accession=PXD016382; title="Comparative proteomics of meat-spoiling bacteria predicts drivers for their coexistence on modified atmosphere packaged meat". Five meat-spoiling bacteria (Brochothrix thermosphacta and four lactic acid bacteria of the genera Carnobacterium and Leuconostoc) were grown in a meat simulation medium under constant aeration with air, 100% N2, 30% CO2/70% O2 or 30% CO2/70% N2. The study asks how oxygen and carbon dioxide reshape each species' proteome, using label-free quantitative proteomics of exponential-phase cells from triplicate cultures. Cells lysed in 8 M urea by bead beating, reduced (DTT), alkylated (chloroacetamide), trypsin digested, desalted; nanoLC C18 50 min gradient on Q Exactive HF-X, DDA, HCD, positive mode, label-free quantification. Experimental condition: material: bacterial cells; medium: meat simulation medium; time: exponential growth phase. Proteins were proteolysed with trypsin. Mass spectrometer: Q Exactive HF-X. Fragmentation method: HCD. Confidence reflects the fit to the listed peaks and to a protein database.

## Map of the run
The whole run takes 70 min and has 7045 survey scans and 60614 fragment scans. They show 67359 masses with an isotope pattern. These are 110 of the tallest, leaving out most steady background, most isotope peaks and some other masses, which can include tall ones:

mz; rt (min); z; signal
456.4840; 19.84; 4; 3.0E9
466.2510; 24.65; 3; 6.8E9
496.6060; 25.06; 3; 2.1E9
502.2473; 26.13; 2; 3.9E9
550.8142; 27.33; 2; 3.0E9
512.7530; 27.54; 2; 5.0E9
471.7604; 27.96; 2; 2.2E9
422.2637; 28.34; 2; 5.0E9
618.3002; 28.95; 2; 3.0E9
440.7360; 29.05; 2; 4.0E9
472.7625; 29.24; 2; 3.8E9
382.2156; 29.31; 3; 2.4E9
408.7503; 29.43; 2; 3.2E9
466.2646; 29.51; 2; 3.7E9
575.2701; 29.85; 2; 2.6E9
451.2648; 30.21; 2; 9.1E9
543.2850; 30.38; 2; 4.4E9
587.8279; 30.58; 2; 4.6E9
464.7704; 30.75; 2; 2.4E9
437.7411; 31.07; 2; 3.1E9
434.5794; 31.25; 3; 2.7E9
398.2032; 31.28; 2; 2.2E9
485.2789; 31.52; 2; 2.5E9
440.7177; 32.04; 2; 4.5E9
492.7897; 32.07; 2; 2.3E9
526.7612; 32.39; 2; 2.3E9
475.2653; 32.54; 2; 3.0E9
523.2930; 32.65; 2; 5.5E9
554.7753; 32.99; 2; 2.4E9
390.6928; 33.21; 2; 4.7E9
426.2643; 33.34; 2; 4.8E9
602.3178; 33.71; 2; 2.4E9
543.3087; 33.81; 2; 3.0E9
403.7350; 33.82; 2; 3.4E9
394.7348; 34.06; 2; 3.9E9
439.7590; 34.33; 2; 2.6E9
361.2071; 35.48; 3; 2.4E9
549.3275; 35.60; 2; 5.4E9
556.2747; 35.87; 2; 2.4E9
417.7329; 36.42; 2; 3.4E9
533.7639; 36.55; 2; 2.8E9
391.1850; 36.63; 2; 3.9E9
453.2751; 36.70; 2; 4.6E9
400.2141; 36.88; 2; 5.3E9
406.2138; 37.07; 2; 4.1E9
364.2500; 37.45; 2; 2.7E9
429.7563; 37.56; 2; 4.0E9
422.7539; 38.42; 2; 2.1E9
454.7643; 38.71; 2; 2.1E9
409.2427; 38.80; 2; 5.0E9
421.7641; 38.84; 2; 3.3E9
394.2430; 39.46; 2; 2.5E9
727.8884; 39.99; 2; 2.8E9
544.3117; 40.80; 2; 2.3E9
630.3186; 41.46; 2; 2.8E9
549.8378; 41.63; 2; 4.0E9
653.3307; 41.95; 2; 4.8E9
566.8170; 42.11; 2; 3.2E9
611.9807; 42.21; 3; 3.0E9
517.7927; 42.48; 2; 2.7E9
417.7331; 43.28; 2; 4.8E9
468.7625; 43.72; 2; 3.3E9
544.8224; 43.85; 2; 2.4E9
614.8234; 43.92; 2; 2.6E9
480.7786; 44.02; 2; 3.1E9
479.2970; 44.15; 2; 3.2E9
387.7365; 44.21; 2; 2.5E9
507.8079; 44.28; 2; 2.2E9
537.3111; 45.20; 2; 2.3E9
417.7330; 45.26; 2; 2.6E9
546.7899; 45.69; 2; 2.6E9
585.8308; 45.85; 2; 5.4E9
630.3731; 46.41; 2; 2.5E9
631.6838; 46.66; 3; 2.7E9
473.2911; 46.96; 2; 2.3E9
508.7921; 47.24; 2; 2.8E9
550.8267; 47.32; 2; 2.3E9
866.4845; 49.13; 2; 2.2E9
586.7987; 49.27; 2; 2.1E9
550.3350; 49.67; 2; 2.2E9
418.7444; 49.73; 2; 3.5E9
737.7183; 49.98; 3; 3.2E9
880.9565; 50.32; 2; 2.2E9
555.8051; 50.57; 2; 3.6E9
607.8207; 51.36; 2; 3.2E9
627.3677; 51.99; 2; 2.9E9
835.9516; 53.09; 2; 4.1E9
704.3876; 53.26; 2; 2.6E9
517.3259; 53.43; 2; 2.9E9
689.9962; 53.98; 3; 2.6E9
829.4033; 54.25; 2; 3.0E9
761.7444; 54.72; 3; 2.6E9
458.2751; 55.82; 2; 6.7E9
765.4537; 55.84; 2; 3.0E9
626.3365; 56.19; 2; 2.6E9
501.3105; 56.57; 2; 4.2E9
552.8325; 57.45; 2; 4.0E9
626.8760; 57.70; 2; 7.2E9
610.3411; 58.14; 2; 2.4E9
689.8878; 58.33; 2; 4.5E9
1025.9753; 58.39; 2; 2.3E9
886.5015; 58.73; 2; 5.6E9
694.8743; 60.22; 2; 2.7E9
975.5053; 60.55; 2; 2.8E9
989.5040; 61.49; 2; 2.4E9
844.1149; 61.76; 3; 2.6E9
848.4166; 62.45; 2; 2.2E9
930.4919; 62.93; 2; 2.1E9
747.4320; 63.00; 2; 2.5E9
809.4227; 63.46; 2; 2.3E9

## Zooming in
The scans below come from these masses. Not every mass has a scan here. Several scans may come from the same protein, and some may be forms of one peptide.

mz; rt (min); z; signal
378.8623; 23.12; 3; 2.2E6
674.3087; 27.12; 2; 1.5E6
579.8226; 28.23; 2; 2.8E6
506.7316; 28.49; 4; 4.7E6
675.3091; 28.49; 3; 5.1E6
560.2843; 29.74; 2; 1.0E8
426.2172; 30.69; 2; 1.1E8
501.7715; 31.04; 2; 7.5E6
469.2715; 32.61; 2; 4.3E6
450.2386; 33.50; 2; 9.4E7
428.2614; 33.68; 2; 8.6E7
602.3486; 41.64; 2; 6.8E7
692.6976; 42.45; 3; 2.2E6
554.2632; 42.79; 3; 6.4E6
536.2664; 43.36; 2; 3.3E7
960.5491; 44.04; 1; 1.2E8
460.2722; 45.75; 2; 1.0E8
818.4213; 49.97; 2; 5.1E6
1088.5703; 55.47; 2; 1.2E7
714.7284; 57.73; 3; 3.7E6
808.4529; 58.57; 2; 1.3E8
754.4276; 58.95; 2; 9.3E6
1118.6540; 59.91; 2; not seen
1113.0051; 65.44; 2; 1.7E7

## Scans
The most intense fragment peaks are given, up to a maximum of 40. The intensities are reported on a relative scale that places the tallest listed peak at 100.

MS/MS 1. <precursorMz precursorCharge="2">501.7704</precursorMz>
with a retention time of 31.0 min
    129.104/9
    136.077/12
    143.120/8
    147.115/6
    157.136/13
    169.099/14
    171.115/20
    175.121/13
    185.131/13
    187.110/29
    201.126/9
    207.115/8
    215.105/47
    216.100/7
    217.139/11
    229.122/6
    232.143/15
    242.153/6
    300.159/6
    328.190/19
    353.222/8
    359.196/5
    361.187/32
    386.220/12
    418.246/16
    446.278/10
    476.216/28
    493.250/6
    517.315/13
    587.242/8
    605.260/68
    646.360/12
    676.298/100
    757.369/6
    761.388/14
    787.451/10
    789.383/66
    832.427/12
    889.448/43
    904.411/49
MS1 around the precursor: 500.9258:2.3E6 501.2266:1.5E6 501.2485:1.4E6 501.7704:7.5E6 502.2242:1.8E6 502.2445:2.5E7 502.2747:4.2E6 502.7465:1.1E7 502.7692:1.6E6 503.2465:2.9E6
Assigned peaks:
ion	m/z
y1	175.121
y4	418.246
y5	517.315
y6	646.360
y7	761.388
y8	832.427
y9	889.448
b2	171.115
b3	242.153
a2	143.120
int(EVA)	300.159
Peptide: IGADEVATAR
Reliability: very strong

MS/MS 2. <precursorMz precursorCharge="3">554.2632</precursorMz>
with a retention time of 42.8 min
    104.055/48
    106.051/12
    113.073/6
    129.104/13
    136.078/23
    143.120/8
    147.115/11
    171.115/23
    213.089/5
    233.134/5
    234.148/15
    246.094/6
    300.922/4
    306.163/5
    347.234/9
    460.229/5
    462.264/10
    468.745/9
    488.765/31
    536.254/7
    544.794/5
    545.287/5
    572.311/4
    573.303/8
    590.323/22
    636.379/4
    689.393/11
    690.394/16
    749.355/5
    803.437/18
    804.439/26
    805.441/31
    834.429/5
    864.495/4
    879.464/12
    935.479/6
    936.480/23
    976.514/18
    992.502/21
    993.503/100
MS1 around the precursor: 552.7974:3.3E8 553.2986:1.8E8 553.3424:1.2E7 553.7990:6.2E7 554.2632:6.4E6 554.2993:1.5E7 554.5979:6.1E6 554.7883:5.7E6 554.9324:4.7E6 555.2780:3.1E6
Assigned peaks:
ion	m/z
y2	306.163
y4	536.254
y7	834.429
y12 2+	749.355
Imm-M	104.055
Imm-Y	136.078
Peptide: YPNWHEGQLTEMR
Reliability: strong

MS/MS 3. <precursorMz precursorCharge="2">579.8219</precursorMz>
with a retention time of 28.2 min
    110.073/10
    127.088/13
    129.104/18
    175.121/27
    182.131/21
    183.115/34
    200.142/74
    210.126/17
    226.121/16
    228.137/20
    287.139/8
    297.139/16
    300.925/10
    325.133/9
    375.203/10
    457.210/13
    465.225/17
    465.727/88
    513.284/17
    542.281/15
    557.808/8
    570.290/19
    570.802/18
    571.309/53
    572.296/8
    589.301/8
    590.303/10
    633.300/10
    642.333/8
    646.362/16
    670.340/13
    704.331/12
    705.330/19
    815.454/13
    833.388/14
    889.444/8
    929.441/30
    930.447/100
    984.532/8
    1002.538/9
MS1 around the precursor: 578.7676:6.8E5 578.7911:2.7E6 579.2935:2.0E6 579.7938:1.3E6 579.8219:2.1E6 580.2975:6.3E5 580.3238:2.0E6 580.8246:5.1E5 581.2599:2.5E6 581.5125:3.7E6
Compared with scan 1, this peptide measures about 156.10 Da heavier. Shared peaks include that scan's y1, y6 and y9.
Assigned peaks:
ion	m/z
y1	175.121
y6	646.362
y9	889.444
y10	1002.538
b5	513.284
b6	642.333
b10	984.532
prec-NH3 2+	571.309
Peptide: RIGADEVATAR
Reliability: strong
Further peaks fit a co-eluting peptide: QVPQDVDAER (2+), giving b2 228.137, y3 375.203, y5 589.301, y6 704.331, y8 929.441

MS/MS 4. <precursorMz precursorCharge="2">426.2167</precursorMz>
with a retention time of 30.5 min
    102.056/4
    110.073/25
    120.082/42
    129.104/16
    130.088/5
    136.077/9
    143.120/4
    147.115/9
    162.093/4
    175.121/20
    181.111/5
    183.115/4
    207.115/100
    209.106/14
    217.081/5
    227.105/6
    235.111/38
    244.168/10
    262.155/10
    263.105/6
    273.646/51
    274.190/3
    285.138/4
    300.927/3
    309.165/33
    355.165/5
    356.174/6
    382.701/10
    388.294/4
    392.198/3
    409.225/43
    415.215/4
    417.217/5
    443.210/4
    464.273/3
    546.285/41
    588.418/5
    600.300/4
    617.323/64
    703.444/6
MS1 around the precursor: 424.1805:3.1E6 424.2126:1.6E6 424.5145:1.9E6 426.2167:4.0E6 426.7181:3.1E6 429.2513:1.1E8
Assigned peaks:
ion	m/z
y1	175.121
y2	262.155
y3	409.225
y4	546.285
y4 2+	273.646
y5	617.323
y5 2+	309.165
y6 2+	382.701
b2	235.111
b4	443.210
y3-NH3	392.198
y5-NH3	600.300
a2	207.115
a4	415.215
int(AH-CO)	181.111
int(AH)	209.106
int(HF)	285.138
int(FAH)	356.174
Imm-H	110.073
Imm-F	120.082
Peptide: SFAHFSR
Reliability: very strong

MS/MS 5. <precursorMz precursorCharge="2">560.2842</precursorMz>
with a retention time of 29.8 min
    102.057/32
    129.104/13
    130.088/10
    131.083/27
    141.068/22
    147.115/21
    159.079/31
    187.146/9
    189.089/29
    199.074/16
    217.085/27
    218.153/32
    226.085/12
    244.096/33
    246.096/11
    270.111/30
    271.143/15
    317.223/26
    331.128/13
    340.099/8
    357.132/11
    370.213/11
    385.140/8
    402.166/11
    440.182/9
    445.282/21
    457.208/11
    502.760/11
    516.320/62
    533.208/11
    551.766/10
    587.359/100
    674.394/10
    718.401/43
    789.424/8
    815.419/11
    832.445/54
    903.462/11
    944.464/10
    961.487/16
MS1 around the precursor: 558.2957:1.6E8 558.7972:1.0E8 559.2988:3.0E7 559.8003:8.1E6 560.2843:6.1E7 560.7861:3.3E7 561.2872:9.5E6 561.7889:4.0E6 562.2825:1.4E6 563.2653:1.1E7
Assigned peaks:
ion	m/z
y1	147.115
y2	218.153
y3	317.223
y4	445.282
y5	516.320
y6	587.359
y7	718.401
y8	832.445
y9	961.487
b2	159.079
b4	402.166
b5	533.208
y1-H2O	129.104
y1-NH3	130.088
y8-NH3	815.419
y9-NH3	944.464
b2-H2O	141.068
b3-H2O	270.111
b4-NH3	385.140
a2	131.083
prec-NH3 2+	551.766
int(SE-CO)	189.089
int(SE-H2O)	199.074
int(SE)	217.085
int(EN-H2O)	226.085
int(EN)	244.096
int(NM)	246.096
int(AAQ)	271.143
int(SEN)	331.128
int(AAQV)	370.213
Imm-E	102.057
Peptide: ASENMAAQVAK
Reliability: very strong

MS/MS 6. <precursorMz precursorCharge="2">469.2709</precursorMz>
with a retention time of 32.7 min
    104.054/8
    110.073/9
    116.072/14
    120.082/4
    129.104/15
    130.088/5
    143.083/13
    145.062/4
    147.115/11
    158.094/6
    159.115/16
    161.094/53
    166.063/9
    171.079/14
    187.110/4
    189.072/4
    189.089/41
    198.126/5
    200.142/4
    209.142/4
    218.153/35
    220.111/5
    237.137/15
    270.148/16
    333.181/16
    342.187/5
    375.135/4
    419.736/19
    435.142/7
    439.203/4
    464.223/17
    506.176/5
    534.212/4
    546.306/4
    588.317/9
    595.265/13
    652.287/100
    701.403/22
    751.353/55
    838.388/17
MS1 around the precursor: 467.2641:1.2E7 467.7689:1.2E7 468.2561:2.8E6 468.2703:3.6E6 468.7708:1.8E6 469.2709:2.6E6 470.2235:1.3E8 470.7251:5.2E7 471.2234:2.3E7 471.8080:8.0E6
Assigned peaks:
ion	m/z
y5	588.317
y6	701.403
y7 2+	419.736
b2	237.137
y1-NH3	158.094
a2	209.142
Imm-H	110.073
Peptide: VHLNEGIR
Reliability: weak

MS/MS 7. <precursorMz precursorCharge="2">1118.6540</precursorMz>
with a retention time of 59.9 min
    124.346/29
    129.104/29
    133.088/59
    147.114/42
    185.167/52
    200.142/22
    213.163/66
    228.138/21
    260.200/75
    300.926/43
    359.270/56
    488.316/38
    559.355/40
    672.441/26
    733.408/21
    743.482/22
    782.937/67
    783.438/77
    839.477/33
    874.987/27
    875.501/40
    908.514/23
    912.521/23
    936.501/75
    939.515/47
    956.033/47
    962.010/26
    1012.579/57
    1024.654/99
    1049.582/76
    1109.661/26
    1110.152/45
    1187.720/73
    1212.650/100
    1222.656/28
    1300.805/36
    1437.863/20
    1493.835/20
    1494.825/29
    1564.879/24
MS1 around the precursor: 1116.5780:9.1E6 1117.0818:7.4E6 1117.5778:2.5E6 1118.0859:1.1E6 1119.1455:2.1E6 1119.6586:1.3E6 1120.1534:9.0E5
Assigned peaks:
ion	m/z
y1	147.114
y2	260.200
y3	359.270
y4	488.316
y5	559.355
y6	672.441
y7	743.482
y10	1024.654
y11	1187.720
y12	1300.805
y13	1437.863
y19 2+	912.521
y20 2+	956.033
y21 2+	1012.579
b2	213.163
b11	936.501
b12	1049.582
b13	1212.650
b16	1493.835
b17	1564.879
b17 2+	782.937
b18 2+	839.477
b19 2+	874.987
b20 2+	939.515
y1-H2O	129.104
y18-NH3 2+	875.501
a2	185.167
prec-H2O 2+	1109.661
prec-NH3 2+	1110.152
b17 2+ iso1	783.438
b16 iso1	1494.825
Peptide: VILSGGGTGGHIYPALALAEVIK
Reliability: very strong

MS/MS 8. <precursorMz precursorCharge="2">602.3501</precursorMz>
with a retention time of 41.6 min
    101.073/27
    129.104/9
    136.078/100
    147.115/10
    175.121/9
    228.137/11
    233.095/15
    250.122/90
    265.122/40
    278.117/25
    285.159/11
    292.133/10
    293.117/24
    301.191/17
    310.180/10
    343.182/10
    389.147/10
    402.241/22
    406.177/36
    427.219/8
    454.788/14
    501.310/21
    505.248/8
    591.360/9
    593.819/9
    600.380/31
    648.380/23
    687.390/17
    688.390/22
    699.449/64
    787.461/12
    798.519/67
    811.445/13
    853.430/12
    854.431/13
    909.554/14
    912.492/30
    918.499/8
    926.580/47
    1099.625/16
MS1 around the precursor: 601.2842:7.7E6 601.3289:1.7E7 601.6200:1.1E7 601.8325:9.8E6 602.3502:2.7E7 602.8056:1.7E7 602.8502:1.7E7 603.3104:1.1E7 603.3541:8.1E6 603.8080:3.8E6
Assigned peaks:
ion	m/z
y1	147.115
y3	301.191
y4	402.241
y5	501.310
y6	600.380
y7	699.449
y8	798.519
y9	926.580
b2	278.117
b3	406.177
b4	505.248
y1-H2O	129.104
y9-NH3	909.554
y9-H2O 2+	454.788
b3-NH3	389.147
a2	250.122
int(QV)	228.137
int(YQ)	292.133
Imm-Q	101.073
Imm-Y	136.078
Peptide: NYQVVVVTGPK
Reliability: very strong

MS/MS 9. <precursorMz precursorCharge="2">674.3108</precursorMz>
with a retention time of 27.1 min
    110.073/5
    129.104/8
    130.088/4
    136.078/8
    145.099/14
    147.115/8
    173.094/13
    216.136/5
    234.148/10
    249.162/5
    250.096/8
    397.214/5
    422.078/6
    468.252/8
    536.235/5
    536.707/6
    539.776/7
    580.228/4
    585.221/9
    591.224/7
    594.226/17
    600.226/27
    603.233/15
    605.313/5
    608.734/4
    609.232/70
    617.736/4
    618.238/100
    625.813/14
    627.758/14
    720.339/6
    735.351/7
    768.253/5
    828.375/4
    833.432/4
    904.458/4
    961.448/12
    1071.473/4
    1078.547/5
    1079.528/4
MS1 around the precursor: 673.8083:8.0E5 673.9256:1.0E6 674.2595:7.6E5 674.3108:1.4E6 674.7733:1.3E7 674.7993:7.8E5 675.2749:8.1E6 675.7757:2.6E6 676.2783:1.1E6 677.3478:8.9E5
Assigned peaks:
ion	m/z
y7	828.375
y9 2+	536.235
a2	249.162
Imm-H	110.073
Imm-Y	136.078
Peptide: YLNEHQDESGR
Reliability: weak

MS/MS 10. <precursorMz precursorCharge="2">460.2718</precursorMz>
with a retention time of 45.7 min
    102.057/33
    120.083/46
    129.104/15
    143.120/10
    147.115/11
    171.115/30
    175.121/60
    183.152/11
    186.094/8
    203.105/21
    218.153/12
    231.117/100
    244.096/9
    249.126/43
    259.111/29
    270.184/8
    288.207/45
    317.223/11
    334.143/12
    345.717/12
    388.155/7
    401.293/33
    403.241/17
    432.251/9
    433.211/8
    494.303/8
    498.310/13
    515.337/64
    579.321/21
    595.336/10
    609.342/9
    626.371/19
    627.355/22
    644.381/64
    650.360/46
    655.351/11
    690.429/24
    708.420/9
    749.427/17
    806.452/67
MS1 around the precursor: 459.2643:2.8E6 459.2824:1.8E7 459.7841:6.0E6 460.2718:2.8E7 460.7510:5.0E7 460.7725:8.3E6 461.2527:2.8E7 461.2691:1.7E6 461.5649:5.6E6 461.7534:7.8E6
Assigned peaks:
ion	m/z
y1	147.115
y2	218.153
y3	317.223
y4	432.251
y5	579.321
y6	650.360
y7	749.427
y8	806.452
b2	171.115
b3	270.184
y1-H2O	129.104
a2	143.120
int(AFD)	334.143
int(VAFD)	433.211
Imm-F	120.083
Peptide: IGVAFDVAK
Reliability: very strong

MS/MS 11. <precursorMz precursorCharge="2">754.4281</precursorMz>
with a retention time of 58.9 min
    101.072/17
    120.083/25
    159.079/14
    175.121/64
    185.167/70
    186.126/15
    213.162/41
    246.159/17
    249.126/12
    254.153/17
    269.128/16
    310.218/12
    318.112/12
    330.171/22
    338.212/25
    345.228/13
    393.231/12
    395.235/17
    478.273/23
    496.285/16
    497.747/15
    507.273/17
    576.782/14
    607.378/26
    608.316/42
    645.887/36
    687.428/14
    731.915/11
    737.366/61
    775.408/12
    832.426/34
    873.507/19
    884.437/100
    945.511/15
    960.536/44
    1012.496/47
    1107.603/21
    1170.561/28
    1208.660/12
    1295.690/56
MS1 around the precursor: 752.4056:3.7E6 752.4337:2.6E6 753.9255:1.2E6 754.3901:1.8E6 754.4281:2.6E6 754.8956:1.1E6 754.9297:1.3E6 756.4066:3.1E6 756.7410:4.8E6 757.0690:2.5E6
Assigned peaks:
ion	m/z
y1	175.121
y3	345.228
y6	687.428
y7	873.507
y8	960.536
y9	1107.603
y10	1208.660
y11	1295.690
b2	213.162
a2	185.167
Imm-Q	101.072
Imm-F	120.083
Peptide: IVSTFSWQTLGLR
Reliability: very strong

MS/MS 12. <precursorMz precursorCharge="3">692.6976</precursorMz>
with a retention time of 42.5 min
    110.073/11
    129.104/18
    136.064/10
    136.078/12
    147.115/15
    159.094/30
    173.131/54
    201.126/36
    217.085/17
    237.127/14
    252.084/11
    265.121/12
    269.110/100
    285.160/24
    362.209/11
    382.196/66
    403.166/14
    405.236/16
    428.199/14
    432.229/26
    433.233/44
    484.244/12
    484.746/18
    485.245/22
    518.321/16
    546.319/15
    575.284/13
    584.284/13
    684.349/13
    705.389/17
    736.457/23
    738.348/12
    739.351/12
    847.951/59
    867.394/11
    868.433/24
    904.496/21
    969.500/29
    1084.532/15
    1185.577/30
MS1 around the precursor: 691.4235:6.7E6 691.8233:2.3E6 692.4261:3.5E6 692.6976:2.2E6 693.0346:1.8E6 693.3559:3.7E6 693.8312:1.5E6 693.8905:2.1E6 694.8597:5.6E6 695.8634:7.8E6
Assigned peaks:
ion	m/z
y1	147.115
y3	362.209
y16 2+	847.951
y17 2+	904.496
b2	269.110
b3	382.196
y1-H2O	129.104
Imm-H	110.073
Peptide: MHIPTVIHEQN(deam)SVAGVTNK
Reliability: weak
Other possibilities: MHIPTVIHEQ(deam)NSVAGVTNK, very weak
Localization is not certain.

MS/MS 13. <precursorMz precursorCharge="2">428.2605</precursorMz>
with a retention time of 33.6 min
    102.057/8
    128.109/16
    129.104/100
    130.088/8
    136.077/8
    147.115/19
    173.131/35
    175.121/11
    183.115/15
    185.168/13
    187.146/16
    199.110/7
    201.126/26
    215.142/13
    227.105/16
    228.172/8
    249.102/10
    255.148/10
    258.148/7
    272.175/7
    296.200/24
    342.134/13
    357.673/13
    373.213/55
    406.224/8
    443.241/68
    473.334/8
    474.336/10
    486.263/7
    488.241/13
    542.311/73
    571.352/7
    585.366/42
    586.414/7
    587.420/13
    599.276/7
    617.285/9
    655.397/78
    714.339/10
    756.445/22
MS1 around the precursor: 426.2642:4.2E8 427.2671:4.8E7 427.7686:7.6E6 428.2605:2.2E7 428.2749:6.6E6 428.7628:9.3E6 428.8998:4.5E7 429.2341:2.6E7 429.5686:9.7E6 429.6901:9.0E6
Assigned peaks:
ion	m/z
y1	175.121
y2	272.175
y4	443.241
y5	542.311
y6	655.397
y7	756.445
b2	201.126
y2-NH3	255.148
b2-H2O	183.115
b3-H2O	296.200
a2	173.131
int(TL-CO)	187.146
int(TL)	215.142
Peptide: VTLVGNPR
Reliability: very strong
Further peaks fit a co-eluting peptide: IKIESPEDPEK (3+), giving y1 147.115, y3 373.213, y4 488.241, b5 571.352, y5 617.285, y6 714.339

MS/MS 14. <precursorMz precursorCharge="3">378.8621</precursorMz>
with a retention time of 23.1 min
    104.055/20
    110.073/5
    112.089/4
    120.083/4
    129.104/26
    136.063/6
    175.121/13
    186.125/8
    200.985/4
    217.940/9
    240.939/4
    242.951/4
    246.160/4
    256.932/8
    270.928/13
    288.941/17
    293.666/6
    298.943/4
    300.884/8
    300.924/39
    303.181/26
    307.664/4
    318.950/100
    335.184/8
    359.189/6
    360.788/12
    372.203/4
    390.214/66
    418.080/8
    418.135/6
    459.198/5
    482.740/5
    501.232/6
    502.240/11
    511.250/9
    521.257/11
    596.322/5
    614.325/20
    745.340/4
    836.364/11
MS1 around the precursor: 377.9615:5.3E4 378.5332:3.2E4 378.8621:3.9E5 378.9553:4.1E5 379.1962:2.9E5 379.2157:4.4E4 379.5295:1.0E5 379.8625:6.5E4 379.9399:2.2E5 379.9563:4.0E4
Assigned peaks:
ion	m/z
y1	175.121
y2	246.160
y3	303.181
y4	390.214
y5	521.257
y8	836.364
y9 2+	482.740
y10 2+	511.250
b6	614.325
b6 2+	307.664
y4-H2O	372.203
y10-H2O 2+	502.240
b6-H2O	596.322
Imm-M	104.055
Imm-R-NH3	112.089
Peptide: LGKGEEMSGAR
Reliability: very strong

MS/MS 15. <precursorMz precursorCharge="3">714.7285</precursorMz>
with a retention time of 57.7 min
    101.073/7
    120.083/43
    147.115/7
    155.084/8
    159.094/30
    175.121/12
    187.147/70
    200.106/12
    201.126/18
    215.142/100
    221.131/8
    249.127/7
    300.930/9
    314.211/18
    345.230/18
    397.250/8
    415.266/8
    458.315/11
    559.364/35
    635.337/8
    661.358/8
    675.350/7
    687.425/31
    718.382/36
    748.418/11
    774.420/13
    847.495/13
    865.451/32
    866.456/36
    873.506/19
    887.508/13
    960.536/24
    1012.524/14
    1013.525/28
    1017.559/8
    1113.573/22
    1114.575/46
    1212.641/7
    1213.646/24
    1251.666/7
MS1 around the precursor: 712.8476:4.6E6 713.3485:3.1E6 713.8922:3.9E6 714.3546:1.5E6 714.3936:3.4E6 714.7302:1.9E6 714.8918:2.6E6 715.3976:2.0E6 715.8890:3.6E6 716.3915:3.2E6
Compared with scan 11, the neutral mass is about 634.32 Da heavier. The peaks in common include scan 11's y1, y3, y6, y7 and y8. Shifted by that mass: scan 11's b2 to 847.495 (b8 here).
Assigned peaks:
ion	m/z
y1	175.121
y3	345.230
y4	458.315
y5	559.364
y6	687.425
y7	873.506
y8	960.536
b2	200.106
b6	635.337
b7	748.418
b8	847.495
b10-H2O	1017.559
b12-H2O	1251.666
Imm-Q	101.073
Imm-F	120.083
Imm-W	159.094
Peptide: AQQVAHIVSTFSWQTLGLR
Reliability: very strong
Further peaks fit a co-eluting peptide: TLVTFFGGTGDLAK (2+), giving y1 147.115, b2 215.142, b3 314.211, y7 661.358, y8 718.382, y9 865.451, y10 1012.524, y11 1113.573, y12 1212.641

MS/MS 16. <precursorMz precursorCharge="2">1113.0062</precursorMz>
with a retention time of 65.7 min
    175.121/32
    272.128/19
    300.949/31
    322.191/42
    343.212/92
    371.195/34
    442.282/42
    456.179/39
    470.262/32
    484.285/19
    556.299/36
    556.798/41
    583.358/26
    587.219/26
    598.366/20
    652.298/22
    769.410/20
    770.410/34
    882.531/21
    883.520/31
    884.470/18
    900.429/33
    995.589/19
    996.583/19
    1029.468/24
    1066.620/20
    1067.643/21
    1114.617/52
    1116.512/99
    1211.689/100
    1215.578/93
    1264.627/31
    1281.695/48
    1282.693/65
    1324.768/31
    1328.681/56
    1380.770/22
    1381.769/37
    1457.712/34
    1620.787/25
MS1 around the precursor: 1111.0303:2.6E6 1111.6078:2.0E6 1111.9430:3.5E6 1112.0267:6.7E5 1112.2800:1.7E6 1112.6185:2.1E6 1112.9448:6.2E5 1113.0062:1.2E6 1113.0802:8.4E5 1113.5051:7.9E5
Assigned peaks:
ion	m/z
y1	175.121
y2	322.191
y7	900.429
y8	1029.468
y9	1116.512
y10	1215.578
y11	1328.681
y12	1457.712
y13	1620.787
b5-H2O	456.179
b6-H2O	587.219
Peptide: EASADMYEIVSETFSQDFR
Reliability: strong

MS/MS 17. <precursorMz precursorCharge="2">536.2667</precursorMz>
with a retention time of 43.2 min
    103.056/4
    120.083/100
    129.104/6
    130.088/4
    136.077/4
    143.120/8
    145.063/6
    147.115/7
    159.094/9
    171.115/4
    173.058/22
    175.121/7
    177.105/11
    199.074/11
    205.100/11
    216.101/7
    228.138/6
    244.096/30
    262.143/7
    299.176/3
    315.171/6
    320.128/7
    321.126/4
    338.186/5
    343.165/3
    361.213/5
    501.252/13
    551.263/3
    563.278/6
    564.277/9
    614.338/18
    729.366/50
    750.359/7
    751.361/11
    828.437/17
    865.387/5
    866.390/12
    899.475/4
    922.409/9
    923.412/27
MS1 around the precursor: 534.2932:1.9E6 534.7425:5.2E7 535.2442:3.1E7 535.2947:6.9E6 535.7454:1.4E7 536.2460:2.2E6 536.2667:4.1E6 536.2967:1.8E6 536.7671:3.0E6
Assigned peaks:
ion	m/z
y1	175.121
y2	338.186
y3	501.252
y4	614.338
y5	729.366
y6	828.437
y7	899.475
b2	173.058
b3	244.096
b4	343.165
a2	145.063
a3	216.101
a4	315.171
int(GAV)	228.138
Imm-Y	136.077
Peptide: N(deam)GAVDIYYR
Reliability: very strong

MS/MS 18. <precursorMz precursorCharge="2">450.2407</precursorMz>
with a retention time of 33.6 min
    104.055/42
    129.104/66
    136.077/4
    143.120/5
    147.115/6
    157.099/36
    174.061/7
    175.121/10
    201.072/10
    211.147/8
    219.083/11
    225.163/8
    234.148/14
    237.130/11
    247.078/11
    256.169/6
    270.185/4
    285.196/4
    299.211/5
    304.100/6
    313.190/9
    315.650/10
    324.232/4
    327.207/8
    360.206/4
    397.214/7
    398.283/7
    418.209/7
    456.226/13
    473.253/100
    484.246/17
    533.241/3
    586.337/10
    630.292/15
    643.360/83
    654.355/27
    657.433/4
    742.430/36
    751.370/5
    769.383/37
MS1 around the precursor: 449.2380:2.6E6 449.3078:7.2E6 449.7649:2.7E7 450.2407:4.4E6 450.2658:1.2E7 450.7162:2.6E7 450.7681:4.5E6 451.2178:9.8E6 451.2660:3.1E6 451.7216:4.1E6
Assigned peaks:
ion	m/z
y1	175.121
y4	418.209
y5	533.241
y6	630.292
y6 2+	315.650
b2	157.099
b3	270.185
a2	129.104
int(IPDA)	397.214
Peptide: VGIPDAGDR
Reliability: very strong

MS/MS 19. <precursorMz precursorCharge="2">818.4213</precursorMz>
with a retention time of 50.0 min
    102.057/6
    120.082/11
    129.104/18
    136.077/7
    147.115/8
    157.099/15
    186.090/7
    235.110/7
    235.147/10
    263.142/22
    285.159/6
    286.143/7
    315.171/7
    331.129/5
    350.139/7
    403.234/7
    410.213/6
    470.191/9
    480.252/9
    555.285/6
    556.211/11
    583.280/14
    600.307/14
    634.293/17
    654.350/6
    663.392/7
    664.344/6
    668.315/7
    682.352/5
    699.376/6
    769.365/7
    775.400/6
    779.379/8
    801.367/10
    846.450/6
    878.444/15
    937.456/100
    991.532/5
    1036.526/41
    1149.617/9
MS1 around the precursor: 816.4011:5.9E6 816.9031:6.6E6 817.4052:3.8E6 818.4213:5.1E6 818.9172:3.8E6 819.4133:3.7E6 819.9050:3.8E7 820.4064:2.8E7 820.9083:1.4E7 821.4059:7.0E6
Assigned peaks:
ion	m/z
y1	147.115
y4	480.252
y6	668.315
y7	769.365
y9	937.456
y10	1036.526
y11	1149.617
b2	157.099
b3	286.143
b6	600.307
b7	699.376
b5-NH3	470.191
b6-NH3	583.280
b7-NH3	682.352
a2	129.104
int(SNI)	315.171
int(ESN)	331.129
Imm-E	102.057
Imm-F	120.082
Peptide: GVESNIVPATGMAFDK
Reliability: very strong

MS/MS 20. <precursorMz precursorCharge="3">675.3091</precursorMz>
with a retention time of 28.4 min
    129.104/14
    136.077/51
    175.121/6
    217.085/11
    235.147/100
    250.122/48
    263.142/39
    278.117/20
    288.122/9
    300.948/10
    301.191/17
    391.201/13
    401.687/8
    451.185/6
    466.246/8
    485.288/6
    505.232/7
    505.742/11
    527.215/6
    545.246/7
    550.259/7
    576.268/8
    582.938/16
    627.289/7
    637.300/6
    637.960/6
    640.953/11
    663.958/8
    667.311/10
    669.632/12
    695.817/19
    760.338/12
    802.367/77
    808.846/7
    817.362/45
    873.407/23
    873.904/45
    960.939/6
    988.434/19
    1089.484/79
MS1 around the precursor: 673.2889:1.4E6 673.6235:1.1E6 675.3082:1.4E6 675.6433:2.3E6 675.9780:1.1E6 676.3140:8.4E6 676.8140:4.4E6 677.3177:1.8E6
Assigned peaks:
ion	m/z
y1	175.121
y3	466.246
y8 2+	505.742
y10 2+	627.289
y11 2+	695.817
y12 2+	760.338
y13 2+	817.362
y13 3+	545.246
y14 2+	873.904
y14 3+	582.938
b2	278.117
b3	391.201
y13-NH3 2+	808.846
a2	250.122
prec-NH3 3+	669.632
Imm-Y	136.077
Peptide: NYLNEHQDESGRDYQR
Reliability: very strong

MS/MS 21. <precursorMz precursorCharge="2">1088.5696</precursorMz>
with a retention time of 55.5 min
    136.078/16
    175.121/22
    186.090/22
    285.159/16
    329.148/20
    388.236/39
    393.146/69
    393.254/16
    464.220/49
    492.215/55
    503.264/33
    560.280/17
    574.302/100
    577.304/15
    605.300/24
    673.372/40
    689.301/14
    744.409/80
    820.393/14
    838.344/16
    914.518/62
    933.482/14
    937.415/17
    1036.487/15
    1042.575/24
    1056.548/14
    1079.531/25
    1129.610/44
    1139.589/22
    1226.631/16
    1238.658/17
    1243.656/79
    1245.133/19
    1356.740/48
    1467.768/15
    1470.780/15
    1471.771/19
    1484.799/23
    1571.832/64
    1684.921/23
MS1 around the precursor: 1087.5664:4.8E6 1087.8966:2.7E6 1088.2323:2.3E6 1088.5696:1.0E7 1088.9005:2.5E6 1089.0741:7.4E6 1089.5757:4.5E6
Assigned peaks:
ion	m/z
y1	175.121
y3	388.236
y4	503.264
y5	574.302
y6	673.372
y7	744.409
y9	914.518
y10	1042.575
y11	1129.610
y12	1243.656
y13	1356.740
y14	1484.799
y15	1571.832
y16	1684.921
b3	393.146
b4	492.215
b5	605.300
b7	820.393
b8	933.482
y12-NH3	1226.631
y14-NH3	1467.768
a4	464.220
a5	577.304
int(QG)	186.090
int(DNV)	329.148
Imm-Y	136.078
Peptide: YDNVLSQLNSQGIAVADNVR
Reliability: very strong

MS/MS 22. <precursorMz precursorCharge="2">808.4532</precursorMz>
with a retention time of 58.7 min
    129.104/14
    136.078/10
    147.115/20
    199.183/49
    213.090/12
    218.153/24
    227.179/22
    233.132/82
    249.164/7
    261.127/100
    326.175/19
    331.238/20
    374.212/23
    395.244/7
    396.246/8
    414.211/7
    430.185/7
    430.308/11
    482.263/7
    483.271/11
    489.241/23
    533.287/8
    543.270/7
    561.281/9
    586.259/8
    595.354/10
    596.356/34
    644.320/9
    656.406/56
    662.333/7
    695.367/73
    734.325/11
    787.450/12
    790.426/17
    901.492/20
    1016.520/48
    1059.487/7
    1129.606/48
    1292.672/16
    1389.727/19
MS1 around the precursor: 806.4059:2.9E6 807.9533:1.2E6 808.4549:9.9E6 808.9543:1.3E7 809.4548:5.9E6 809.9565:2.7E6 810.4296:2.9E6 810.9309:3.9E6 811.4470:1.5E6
Assigned peaks:
ion	m/z
y1	147.115
y2	218.153
y3	331.238
y4	430.308
y6	656.406
y7	787.450
y8	901.492
y9	1016.520
y10	1129.606
y11	1292.672
y12	1389.727
y12 2+	695.367
b2	227.179
y1-H2O	129.104
a2	199.183
int(PY-CO)	233.132
int(PY)	261.127
int(PEV)	326.175
int(LPY)	374.212
int(PYID)	489.241
int(PYIDNM)	734.325
Imm-Y	136.078
Peptide: ILPYIDNMPEVLAK
Reliability: very strong

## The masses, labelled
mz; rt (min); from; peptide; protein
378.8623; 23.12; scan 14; LGKGEEMSGAR; rnc
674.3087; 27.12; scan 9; YLNEHQDESGR (only a guess); rnc, if the peptide is right
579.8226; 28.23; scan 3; RIGADEVATAR; FIG005986: HD family hydrolase (A0A9Q3SW23)
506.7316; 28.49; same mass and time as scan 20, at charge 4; NYLNEHQDESGRDYQR; rnc
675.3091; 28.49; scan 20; NYLNEHQDESGRDYQR; rnc
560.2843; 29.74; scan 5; ASENMAAQVAK; murG
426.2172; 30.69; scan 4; SFAHFSR; rnc
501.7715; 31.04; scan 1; IGADEVATAR; FIG005986: HD family hydrolase (A0A9Q3SW23)
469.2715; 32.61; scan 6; VHLNEGIR (uncertain); rnc, if the peptide is right
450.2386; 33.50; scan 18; VGIPDAGDR; murG
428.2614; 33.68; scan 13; VTLVGNPR; murG
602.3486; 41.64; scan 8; NYQVVVVTGPK; murG
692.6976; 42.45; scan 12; MHIPTVIHEQN(deam)SVAGVTNK (only a guess); murG, if the peptide is right
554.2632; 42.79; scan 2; YPNWHEGQLTEMR; rnc
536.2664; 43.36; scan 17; N(deam)GAVDIYYR; rnc
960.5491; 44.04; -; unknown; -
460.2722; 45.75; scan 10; IGVAFDVAK; murG
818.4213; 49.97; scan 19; GVESNIVPATGMAFDK; murG
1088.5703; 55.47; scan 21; YDNVLSQLNSQGIAVADNVR; murG
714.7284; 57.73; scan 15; AQQVAHIVSTFSWQTLGLR; murG
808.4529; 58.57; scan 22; ILPYIDNMPEVLAK; murG
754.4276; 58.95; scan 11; IVSTFSWQTLGLR; murG
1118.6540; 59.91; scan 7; VILSGGGTGGHIYPALALAEVIK; murG
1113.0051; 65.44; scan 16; EASADMYEIVSETFSQDFR; rqcP

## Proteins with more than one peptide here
- Scans 1 and 3: 2 peptides of FIG005986: HD family hydrolase (C122C_1516, A0A9Q3SW23). These scans cover residues 57-67 of its 172 residues.
- Scans 2, 4, 14, 17 and 20: 5 peptides of Ribonuclease 3 (rnc, A0A9Q3SZE2). These scans cover residues 32-47, 68-80, 88-94, 104-114 and 174-182 of its 233 residues. Scans 6 and 9 may belong here too.
- Scans 5, 7, 8, 10, 11, 13, 15, 18, 19, 21 and 22: 11 peptides of UDP-N-acetylglucosamine--N-acetylmuramyl-(pentapeptide) pyrophosphoryl-undecaprenol N-acetylglucosamine transferase (murG, A0A9Q3SWR2). These scans cover residues 3-25, 41-56, 141-149, 157-183, 216-226, 228-261 and 336-355 of its 369 residues. Scan 12 may belong here too.